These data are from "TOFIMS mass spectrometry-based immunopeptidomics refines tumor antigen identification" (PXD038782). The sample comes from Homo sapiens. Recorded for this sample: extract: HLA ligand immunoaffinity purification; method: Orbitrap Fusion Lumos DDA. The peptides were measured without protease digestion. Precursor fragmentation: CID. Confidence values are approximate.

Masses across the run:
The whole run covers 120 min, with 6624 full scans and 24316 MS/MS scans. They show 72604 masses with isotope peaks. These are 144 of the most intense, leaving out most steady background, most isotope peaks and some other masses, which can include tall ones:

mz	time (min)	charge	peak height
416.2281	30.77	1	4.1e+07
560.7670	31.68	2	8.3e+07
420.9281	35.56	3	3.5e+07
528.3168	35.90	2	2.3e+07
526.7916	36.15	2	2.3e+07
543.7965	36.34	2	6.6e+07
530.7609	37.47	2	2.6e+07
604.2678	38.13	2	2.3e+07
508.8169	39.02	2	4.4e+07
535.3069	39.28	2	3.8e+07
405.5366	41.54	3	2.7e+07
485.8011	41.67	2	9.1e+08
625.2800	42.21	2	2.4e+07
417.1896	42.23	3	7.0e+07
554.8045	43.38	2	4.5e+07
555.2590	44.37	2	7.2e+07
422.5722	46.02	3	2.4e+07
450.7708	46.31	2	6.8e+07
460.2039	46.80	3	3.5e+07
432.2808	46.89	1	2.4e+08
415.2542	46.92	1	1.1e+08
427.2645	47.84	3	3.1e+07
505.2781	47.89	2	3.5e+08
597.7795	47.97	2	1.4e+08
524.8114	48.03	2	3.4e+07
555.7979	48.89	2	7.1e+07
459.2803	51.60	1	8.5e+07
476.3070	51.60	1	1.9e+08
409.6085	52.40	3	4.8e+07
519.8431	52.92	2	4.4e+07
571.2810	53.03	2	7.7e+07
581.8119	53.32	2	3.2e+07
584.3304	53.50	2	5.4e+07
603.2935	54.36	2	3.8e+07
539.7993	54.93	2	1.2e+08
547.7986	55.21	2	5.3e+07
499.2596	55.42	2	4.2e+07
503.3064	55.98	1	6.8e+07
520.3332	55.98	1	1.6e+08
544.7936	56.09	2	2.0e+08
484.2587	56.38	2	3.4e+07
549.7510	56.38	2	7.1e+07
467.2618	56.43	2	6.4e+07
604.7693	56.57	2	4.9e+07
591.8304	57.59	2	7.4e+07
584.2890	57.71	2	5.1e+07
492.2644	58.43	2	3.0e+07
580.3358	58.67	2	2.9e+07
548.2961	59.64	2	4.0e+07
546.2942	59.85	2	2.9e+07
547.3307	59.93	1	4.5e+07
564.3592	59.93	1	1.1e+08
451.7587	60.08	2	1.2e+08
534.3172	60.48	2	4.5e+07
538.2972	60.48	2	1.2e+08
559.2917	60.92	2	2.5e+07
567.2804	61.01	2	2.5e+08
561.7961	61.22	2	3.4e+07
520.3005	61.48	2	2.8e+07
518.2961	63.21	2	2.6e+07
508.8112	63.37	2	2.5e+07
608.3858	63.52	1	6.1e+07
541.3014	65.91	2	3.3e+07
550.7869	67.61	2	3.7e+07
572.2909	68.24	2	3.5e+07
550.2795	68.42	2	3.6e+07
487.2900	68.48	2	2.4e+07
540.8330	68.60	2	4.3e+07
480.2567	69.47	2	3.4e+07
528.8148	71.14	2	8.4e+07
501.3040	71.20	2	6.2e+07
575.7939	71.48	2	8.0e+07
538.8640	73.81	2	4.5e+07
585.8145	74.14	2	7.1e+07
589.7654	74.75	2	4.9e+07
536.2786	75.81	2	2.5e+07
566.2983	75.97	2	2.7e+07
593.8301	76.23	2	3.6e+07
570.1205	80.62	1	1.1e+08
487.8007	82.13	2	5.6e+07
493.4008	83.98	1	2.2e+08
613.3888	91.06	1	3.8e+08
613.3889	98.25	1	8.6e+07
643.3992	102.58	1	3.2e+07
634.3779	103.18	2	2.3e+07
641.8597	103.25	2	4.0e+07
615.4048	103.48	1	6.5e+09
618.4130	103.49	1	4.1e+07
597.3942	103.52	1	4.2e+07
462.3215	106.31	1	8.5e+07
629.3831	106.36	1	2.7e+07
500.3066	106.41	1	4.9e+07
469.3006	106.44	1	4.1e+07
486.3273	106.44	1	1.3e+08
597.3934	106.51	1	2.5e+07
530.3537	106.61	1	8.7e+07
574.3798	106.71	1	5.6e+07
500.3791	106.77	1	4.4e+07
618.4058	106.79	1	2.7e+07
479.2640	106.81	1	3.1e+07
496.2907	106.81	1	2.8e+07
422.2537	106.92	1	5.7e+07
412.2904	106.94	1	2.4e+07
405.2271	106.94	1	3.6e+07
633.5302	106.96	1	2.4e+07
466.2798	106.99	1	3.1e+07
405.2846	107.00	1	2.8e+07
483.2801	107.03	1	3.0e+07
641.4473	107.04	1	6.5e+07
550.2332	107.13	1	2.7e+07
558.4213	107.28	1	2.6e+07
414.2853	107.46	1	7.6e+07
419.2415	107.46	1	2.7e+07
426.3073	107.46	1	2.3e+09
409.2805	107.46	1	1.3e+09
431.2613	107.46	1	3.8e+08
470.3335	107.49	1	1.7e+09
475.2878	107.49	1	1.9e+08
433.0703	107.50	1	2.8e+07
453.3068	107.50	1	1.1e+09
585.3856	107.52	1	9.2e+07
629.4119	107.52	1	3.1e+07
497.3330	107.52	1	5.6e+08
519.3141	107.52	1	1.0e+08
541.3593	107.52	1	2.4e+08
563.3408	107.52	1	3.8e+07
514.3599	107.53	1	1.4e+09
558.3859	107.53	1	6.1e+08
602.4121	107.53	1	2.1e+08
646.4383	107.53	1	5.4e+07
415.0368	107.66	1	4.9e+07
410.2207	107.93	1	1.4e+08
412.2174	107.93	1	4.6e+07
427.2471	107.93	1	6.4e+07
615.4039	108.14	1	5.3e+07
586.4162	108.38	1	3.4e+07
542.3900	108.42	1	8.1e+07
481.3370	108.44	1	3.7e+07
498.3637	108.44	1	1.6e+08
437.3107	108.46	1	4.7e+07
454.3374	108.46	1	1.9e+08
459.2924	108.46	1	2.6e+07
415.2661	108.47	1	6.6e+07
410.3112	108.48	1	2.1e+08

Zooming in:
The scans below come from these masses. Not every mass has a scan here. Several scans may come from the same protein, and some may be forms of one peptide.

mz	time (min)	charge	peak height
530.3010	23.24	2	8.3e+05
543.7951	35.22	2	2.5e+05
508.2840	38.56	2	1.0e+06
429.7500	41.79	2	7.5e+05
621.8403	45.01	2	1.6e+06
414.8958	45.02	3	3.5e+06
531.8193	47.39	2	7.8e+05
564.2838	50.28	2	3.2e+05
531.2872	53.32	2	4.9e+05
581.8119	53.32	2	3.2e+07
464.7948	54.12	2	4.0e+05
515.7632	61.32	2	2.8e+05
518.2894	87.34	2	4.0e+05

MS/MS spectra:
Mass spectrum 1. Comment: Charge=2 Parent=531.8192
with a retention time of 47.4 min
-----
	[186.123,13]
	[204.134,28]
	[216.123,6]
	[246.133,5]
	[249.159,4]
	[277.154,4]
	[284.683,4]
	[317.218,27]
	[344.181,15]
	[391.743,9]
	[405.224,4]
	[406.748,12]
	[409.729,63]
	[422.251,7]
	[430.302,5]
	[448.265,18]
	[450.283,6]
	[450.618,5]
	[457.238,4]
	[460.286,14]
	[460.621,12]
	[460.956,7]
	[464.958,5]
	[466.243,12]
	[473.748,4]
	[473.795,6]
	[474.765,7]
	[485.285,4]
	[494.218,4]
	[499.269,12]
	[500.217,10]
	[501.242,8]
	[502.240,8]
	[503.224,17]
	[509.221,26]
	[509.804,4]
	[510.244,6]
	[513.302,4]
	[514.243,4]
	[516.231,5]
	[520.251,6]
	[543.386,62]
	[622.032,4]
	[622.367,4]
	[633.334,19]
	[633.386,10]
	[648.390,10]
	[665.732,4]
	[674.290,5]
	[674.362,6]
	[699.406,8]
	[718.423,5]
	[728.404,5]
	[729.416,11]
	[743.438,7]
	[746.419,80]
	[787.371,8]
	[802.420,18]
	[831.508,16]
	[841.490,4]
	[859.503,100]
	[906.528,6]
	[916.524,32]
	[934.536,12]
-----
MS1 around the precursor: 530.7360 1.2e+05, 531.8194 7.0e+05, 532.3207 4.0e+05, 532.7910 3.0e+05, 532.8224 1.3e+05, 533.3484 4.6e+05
Suggested sequence: RTFDLLIGK (prob. 99%)
Source protein: Arginase-2, mitochondrial (ARG2, P78540)
Peak identities: y2 at 204.134; y3 at 317.218; y4 at 430.302; y5 at 543.386; y8 at 906.528; b3 at 405.224; b4 at 520.251; b5 at 633.334; b6 at 746.419; b7 at 859.503; b8 at 916.524; y2-H2O at 186.123; b4-H2O at 502.240; b4-NH3 at 503.224; b6-H2O at 728.404; b7-H2O at 841.490; a6 at 718.423; a7 at 831.508

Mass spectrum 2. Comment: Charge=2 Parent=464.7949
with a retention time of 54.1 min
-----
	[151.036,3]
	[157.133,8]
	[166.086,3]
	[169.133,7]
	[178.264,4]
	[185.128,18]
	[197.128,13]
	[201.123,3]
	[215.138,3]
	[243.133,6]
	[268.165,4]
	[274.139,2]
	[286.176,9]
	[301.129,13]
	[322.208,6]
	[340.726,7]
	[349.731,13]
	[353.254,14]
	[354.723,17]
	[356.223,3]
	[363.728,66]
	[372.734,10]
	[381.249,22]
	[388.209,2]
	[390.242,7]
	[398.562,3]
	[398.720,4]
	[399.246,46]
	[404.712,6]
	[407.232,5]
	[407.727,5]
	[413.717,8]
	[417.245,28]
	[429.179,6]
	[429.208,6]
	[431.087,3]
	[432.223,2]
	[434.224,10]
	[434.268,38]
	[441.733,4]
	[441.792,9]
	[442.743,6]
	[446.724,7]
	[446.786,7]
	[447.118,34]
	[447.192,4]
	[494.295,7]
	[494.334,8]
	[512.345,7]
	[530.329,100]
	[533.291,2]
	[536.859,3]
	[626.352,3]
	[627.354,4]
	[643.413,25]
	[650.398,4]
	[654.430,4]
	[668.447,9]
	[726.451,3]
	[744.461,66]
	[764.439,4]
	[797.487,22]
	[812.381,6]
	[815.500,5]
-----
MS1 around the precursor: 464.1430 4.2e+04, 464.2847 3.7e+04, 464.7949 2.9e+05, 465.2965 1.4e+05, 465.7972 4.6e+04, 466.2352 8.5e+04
Suggested sequence: IATILREI (prob. 99%)
Source protein: Serine/threonine-protein kinase 25 (STK25, O00506) (or a close relative)
Peak identities: y3 at 417.245; y4 at 530.329; y5 at 643.413; y5++ at 322.208; y6 at 744.461; y6++ at 372.734; y7 at 815.500; b2 at 185.128; b3 at 286.176; b5 at 512.345; b6 at 668.447; b7 at 797.487; b7++ at 399.246; y2-H2O at 243.133; y6-H2O at 726.451; y6-H2O++ at 363.728; b3-H2O at 268.165; b4-H2O at 381.249; b5-H2O at 494.334; b7-H2O++ at 390.242; a2 at 157.133; internal TI-H2O at 197.128; internal TI at 215.138

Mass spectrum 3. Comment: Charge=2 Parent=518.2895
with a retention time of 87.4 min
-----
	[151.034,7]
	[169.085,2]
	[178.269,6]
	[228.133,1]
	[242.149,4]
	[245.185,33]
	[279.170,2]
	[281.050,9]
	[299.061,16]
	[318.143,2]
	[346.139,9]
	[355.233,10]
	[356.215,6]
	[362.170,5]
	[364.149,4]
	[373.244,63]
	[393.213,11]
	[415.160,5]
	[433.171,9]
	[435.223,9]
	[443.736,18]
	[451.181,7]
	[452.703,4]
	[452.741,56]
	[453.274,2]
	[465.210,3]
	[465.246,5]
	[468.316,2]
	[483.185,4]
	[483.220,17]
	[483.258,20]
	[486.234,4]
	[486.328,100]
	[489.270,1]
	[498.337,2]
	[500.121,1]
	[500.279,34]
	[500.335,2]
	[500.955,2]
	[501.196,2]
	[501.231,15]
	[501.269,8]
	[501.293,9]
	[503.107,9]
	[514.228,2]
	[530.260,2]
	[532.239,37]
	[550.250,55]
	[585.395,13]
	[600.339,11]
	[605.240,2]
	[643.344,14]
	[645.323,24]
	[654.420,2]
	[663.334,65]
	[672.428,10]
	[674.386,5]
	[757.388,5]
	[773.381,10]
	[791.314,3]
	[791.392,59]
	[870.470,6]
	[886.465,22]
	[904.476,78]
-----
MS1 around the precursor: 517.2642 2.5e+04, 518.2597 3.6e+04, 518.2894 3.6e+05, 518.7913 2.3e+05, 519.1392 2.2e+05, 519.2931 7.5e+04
Suggested sequence: EYASVLQLL (prob. 99%)
Source protein: Origin recognition complex subunit 3 (ORC3, Q9UBD5)
Peak identities: y2 at 245.185; y3 at 373.244; y4 at 486.328; y5 at 585.395; y6 at 672.428; b3 at 364.149; b4 at 451.181; b5 at 550.250; b6 at 663.334; b7 at 791.392; b8 at 904.476; y3-H2O at 355.233; y3-NH3 at 356.215; y4-H2O at 468.316; y6-H2O at 654.420; b3-H2O at 346.139; b4-H2O at 433.171; b5-H2O at 532.239; b6-H2O at 645.323; b7-H2O at 773.381; b8-H2O at 886.465; internal LQ at 242.149

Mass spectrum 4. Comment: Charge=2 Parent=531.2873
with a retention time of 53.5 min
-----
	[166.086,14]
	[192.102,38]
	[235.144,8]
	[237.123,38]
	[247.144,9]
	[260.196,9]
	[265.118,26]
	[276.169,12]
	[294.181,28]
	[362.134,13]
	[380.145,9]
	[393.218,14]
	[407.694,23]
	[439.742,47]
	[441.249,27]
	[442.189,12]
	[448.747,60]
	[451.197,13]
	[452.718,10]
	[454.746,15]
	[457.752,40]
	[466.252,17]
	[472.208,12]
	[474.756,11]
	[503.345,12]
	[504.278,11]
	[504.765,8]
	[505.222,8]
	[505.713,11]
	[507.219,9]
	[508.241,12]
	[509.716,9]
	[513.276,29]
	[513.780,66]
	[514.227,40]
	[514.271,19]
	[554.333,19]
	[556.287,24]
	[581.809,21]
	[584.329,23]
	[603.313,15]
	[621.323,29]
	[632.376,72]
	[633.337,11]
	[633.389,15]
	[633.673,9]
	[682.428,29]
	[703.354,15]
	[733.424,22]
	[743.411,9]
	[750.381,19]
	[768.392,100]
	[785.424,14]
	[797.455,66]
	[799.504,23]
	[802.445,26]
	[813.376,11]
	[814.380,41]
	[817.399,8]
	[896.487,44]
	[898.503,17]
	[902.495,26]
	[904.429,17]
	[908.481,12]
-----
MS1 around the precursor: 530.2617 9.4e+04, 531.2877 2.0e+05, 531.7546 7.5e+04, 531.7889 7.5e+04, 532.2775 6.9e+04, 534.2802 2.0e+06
Suggested sequence: YTDKLFKF (prob. 99%)
Source protein: Cartilage acidic protein 1 (CRTAC1, Q9NQ79)
Peak identities: y1 at 166.086; y2 at 294.181; y3 at 441.249; y4 at 554.333; y5 at 682.428; y6 at 797.455; y7 at 898.503; b2 at 265.118; b3 at 380.145; b4 at 508.241; b5 at 621.323; b6 at 768.392; b7 at 896.487; b7++ at 448.747; y2-H2O at 276.169; b3-H2O at 362.134; b5-H2O at 603.313; b6-H2O at 750.381; b7-H2O++ at 439.742; a2 at 237.123; internal DKLF at 504.278

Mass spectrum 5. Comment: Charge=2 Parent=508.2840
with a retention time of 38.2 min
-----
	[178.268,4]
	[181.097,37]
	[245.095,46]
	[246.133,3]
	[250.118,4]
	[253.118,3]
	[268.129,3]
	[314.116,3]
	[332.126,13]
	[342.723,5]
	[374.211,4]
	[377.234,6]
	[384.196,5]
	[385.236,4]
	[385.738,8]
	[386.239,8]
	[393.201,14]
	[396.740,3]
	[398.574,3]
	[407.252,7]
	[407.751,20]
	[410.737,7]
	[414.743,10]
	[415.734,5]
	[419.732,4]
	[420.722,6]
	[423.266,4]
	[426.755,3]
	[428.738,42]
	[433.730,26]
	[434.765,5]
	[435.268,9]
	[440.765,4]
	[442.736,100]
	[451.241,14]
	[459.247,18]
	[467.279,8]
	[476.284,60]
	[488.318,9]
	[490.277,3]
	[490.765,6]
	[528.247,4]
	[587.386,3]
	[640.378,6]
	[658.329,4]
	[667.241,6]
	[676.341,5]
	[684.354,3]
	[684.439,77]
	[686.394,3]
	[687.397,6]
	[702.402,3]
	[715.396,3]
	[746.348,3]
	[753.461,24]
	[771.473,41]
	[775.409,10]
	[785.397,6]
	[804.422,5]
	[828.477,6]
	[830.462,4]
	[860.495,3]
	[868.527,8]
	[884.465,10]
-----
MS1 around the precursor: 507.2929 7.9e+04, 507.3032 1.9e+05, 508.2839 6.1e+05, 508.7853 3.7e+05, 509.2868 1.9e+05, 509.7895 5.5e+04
Suggested sequence: M[+15.9949]PSPVRTVI (prob. 99%)
Source protein: Cartilage acidic protein 1 (CRTAC1, Q9NQ79)
Peak identities: y4 at 488.318; y5 at 587.386; y6 at 684.439; y6++ at 342.723; y7 at 771.473; y7++ at 386.239; y8 at 868.527; y8++ at 434.765; b2 at 245.095; b3 at 332.126; b5 at 528.247; b6 at 684.354; b7 at 785.397; b7++ at 393.201; b8 at 884.465; b8++ at 442.736; y7-H2O at 753.461; y7-H2O++ at 377.234; b2-CH4SO at 181.097; b3-CH4SO at 268.129; b3-H2O at 314.116; b7-H2O++ at 384.196; b8-H2O++ at 433.730; p-CH4SO++ at 476.284

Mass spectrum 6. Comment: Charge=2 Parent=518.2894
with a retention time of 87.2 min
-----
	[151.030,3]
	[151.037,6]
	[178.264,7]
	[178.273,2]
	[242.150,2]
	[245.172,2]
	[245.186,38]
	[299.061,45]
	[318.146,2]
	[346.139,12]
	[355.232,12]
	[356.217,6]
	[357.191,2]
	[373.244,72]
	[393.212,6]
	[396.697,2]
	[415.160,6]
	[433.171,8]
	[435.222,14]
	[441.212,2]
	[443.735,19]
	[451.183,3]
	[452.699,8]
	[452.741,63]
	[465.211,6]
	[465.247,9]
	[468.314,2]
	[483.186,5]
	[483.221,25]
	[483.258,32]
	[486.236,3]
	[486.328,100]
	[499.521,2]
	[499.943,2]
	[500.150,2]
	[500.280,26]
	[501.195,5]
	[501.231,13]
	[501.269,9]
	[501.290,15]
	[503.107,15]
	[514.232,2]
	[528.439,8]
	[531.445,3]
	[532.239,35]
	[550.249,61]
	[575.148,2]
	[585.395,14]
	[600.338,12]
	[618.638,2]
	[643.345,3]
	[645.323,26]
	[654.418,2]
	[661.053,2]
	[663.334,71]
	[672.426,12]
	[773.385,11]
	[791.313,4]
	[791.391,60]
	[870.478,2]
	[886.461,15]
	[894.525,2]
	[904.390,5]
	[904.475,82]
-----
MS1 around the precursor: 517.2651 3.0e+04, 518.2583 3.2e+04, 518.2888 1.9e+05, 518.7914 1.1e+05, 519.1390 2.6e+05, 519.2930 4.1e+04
The same precursor as scan 3 and at about the same time. Recurring here: that scan's b6, b7, b8, y2, y3, y4, y5 and y6.
Suggested sequence: EYASVLQLL (prob. 99%)
Source protein: Origin recognition complex subunit 3 (ORC3, Q9UBD5)
Peak identities: y2 at 245.186; y3 at 373.244; y4 at 486.328; y5 at 585.395; y6 at 672.426; b4 at 451.183; b5 at 550.249; b6 at 663.334; b7 at 791.391; b8 at 904.475; y3-H2O at 355.232; y3-NH3 at 356.217; y4-H2O at 468.314; y6-H2O at 654.418; b3-H2O at 346.139; b4-H2O at 433.171; b5-H2O at 532.239; b6-H2O at 645.323; b7-H2O at 773.385; b8-H2O at 886.461; internal LQ at 242.150

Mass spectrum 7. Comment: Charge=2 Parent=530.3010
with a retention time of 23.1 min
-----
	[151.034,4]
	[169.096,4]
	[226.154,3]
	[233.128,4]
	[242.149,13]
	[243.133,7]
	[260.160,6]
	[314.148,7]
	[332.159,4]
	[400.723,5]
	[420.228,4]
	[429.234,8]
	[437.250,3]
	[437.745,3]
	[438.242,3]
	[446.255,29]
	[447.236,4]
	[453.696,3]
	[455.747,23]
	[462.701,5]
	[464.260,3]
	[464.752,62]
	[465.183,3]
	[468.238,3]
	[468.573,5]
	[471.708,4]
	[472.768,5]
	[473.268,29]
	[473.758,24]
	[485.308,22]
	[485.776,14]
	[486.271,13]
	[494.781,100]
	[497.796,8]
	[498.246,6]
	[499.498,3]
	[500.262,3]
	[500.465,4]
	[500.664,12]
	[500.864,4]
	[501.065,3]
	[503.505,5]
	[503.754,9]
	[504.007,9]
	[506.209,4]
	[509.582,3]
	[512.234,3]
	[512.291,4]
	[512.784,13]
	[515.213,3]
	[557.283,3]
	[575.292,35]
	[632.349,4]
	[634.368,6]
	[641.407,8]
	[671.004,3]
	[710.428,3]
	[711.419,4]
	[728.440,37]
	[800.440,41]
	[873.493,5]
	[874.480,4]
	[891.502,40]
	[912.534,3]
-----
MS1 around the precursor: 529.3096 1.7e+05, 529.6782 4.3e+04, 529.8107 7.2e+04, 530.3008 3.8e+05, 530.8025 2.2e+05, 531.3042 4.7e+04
Suggested sequence: APYSRPKQL (prob. 99%)
Source protein: THO complex subunit 4 (ALYREF, Q86V81)
Peak identities: y2 at 260.160; y4 at 485.308; y5 at 641.407; y6 at 728.440; y7 at 891.502; y7++ at 446.255; y8++ at 494.781; b2 at 169.096; b3 at 332.159; b5 at 575.292; b7 at 800.440; b7++ at 400.723; b8++ at 464.752; y2-H2O at 242.149; y2-NH3 at 243.133; y6-H2O at 710.428; y6-NH3 at 711.419; y7-H2O at 873.493; y7-NH3 at 874.480; y7-H2O++ at 437.250; y7-NH3++ at 437.745; y8-H2O++ at 485.776; y8-NH3++ at 486.271; b3-H2O at 314.148; b5-H2O at 557.283; b8-H2O++ at 455.747; internal PK at 226.154

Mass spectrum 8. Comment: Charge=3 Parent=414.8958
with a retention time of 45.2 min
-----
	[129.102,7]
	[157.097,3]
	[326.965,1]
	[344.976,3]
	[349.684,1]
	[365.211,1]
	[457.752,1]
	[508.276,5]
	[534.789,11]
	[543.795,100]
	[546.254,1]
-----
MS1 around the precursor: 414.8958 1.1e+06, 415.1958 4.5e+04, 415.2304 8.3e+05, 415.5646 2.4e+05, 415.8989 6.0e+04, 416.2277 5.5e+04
Suggested sequence: GVATYTDKLFK (prob. 90%)
Source protein: Cartilage acidic protein 1 (CRTAC1, Q9NQ79)
Peak identities: y7++ at 457.752; y8++ at 508.276; y9++ at 543.795; b2 at 157.097; y9-H2O++ at 534.789; a2 at 129.102

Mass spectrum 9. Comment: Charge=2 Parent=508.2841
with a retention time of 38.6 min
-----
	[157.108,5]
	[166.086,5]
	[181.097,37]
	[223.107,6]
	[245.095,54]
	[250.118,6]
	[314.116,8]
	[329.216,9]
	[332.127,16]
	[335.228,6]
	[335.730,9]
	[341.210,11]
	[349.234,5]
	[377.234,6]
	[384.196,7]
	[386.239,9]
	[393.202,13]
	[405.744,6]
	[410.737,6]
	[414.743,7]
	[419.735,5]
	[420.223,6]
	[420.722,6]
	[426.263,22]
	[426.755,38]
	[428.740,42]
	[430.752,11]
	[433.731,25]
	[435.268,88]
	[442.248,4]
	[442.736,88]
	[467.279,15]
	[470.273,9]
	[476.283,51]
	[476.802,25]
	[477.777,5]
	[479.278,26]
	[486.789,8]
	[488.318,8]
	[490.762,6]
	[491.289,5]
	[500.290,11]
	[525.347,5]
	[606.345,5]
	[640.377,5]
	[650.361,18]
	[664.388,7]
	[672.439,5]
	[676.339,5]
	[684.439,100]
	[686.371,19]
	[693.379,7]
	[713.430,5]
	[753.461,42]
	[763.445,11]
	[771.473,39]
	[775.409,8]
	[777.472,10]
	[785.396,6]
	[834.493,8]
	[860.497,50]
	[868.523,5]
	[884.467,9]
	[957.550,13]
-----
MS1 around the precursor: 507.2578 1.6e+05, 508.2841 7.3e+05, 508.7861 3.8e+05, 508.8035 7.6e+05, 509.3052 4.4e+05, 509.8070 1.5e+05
Same precursor as scan 5 and at about the same time. Shared peaks include scan 5's b7++, b8, b8++, y4, y6, y7, y7++ and y8.
Suggested sequence: M[+15.9949]PSPVRTVI (prob. 99%)
Source protein: Cartilage acidic protein 1 (CRTAC1, Q9NQ79)
Peak identities: y4 at 488.318; y6 at 684.439; y7 at 771.473; y7++ at 386.239; y8 at 868.523; b2 at 245.095; b3 at 332.127; b7 at 785.396; b7++ at 393.202; b8 at 884.467; b8++ at 442.736; y7-H2O at 753.461; y7-H2O++ at 377.234; b2-CH4SO at 181.097; b3-H2O at 314.116; b7-H2O++ at 384.196; b8-H2O++ at 433.731; p-CH4SO++ at 476.283

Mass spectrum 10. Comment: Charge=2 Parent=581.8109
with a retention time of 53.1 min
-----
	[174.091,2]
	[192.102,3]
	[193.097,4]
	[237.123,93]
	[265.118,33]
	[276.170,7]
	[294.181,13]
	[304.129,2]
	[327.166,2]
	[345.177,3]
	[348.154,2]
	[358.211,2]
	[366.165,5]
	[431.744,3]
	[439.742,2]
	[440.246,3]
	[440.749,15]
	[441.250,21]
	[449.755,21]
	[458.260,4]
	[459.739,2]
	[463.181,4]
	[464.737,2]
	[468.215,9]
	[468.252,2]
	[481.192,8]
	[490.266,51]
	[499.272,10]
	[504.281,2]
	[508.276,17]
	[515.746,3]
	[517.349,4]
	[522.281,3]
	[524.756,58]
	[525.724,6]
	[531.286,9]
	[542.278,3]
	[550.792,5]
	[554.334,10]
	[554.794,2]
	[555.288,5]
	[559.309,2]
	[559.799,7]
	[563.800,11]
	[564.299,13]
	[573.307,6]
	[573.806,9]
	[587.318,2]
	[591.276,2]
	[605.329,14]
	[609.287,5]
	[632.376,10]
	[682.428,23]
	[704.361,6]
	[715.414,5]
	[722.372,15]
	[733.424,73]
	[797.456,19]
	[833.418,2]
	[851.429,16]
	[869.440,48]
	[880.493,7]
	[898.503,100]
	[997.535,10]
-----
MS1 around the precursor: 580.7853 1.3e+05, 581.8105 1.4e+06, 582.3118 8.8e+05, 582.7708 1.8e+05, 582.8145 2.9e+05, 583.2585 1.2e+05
Compared with scan 4, the neutral mass is about 101.05 Da heavier. Shared peaks include scan 4's y2, y3, y4, y5, y6 and y7. Moved by the same mass: that scan's b2 to 366.165 (b3 here), b3 to 481.192 (b4 here), b4 to 609.287 (b5 here), b5 to 722.372 (b6 here), b6 to 869.440 (b7 here).
Suggested sequence: TYTDKLFKF (prob. 99%)
Source protein: Cartilage acidic protein 1 (CRTAC1, Q9NQ79)
Peak identities: y2 at 294.181; y3 at 441.250; y4 at 554.334; y5 at 682.428; y6 at 797.456; y7 at 898.503; y7++ at 449.755; y8++ at 531.286; b2 at 265.118; b3 at 366.165; b4 at 481.192; b5 at 609.287; b6 at 722.372; b7 at 869.440; b8 at 997.535; b8++ at 499.272; y2-H2O at 276.170; y7-H2O at 880.493; y7-H2O++ at 440.749; y8-H2O++ at 522.281; b3-H2O at 348.154; b4-H2O at 463.181; b5-H2O at 591.276; b6-H2O at 704.361; b7-H2O at 851.429; b8-H2O++ at 490.266; a2 at 237.123; internal TDK-H2O at 327.166; internal TDK at 345.177; internal TDKL at 458.260; internal DKLF at 504.281; internal KLFK at 517.349

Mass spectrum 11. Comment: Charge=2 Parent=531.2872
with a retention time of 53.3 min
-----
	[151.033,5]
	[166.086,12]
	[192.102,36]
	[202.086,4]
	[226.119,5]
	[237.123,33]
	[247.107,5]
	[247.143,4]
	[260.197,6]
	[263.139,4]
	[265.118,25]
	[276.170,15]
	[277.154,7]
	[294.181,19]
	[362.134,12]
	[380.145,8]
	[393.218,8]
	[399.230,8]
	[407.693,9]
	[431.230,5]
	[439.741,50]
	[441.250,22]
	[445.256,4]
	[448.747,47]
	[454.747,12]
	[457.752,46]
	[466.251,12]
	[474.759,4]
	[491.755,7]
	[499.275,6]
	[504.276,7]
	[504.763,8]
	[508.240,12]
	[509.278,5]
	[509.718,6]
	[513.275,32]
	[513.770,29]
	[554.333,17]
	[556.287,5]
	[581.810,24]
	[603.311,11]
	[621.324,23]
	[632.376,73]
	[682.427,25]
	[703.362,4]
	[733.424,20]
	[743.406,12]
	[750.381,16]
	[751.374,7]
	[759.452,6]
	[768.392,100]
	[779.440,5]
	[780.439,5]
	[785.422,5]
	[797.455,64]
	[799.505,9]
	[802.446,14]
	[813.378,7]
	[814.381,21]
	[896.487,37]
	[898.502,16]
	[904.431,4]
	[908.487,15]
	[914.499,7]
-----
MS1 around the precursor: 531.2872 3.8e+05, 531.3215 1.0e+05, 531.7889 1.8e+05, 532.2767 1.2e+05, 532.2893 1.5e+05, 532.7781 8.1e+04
The same precursor as scan 4 and at about the same time. Recurring here: that scan's b7++, y1, y2, y3, y4, y5, y6 and y7.
Suggested sequence: YTDKLFKF (prob. 99%)
Source protein: Cartilage acidic protein 1 (CRTAC1, Q9NQ79)
Peak identities: y1 at 166.086; y2 at 294.181; y3 at 441.250; y4 at 554.333; y5 at 682.427; y6 at 797.455; y6++ at 399.230; y7 at 898.502; b2 at 265.118; b3 at 380.145; b4 at 508.240; b5 at 621.324; b6 at 768.392; b7 at 896.487; b7++ at 448.747; y2-H2O at 276.170; y2-NH3 at 277.154; y6-H2O at 779.440; b2-H2O at 247.107; b3-H2O at 362.134; b5-H2O at 603.311; b6-H2O at 750.381; b7-H2O++ at 439.741; a2 at 237.123

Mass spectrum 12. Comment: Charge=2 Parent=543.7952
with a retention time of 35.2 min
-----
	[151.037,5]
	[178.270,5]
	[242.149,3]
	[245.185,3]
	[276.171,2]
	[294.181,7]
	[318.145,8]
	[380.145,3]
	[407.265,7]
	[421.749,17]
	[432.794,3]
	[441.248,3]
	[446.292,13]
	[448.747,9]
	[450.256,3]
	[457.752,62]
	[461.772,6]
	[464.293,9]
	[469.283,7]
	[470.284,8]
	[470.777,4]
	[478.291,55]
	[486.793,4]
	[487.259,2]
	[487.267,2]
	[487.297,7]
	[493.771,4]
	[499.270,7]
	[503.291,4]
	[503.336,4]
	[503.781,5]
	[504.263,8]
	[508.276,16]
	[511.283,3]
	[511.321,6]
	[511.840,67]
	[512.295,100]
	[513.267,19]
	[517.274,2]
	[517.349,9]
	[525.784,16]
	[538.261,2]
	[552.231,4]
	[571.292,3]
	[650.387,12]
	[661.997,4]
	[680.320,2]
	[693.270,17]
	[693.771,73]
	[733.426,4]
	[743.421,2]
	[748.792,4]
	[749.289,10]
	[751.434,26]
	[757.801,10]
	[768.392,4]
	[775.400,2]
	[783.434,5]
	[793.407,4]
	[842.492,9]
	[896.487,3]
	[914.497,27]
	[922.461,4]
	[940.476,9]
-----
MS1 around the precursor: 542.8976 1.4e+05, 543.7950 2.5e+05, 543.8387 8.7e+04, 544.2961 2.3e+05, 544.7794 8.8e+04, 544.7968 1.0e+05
Suggested sequence: ATYTDKLFK (prob. 99%)
Source protein: Cartilage acidic protein 1 (CRTAC1, Q9NQ79)
Peak identities: y2 at 294.181; y3 at 407.265; y5 at 650.387; y6 at 751.434; y7 at 914.497; y7++ at 457.752; y8++ at 508.276; b5 at 552.231; b6 at 680.320; b7 at 793.407; b8 at 940.476; y2-H2O at 276.171; y4-H2O at 517.349; y6-H2O at 733.426; y7-H2O at 896.487; y7-H2O++ at 448.747; y8-H2O++ at 499.270; b3-H2O at 318.145; b7-H2O at 775.400; b8-H2O at 922.461; internal YTD at 380.145

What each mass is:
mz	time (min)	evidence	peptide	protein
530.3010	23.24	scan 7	APYSRPKQL	ALYREF
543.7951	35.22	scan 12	ATYTDKLFK	CRTAC1
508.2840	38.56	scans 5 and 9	M[+15.9949]PSPVRTVI	CRTAC1
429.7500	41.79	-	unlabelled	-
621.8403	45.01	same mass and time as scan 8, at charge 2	GVATYTDKLFK	CRTAC1
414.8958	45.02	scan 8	GVATYTDKLFK	CRTAC1
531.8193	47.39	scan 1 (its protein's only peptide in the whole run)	RTFDLLIGK	ARG2 (rests on one peptide)
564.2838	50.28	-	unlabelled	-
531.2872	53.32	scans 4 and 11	YTDKLFKF	CRTAC1
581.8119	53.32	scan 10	TYTDKLFKF	CRTAC1
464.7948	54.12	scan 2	IATILREI	STK25 (or a close relative)
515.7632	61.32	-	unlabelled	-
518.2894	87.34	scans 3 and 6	EYASVLQLL	ORC3

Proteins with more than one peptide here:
- Scans 4, 5, 8, 9, 10, 11 and 12: 5 peptides of Cartilage acidic protein 1 (CRTAC1, Q9NQ79). These scans cover residues 141-152 and 341-349 of its 661 residues.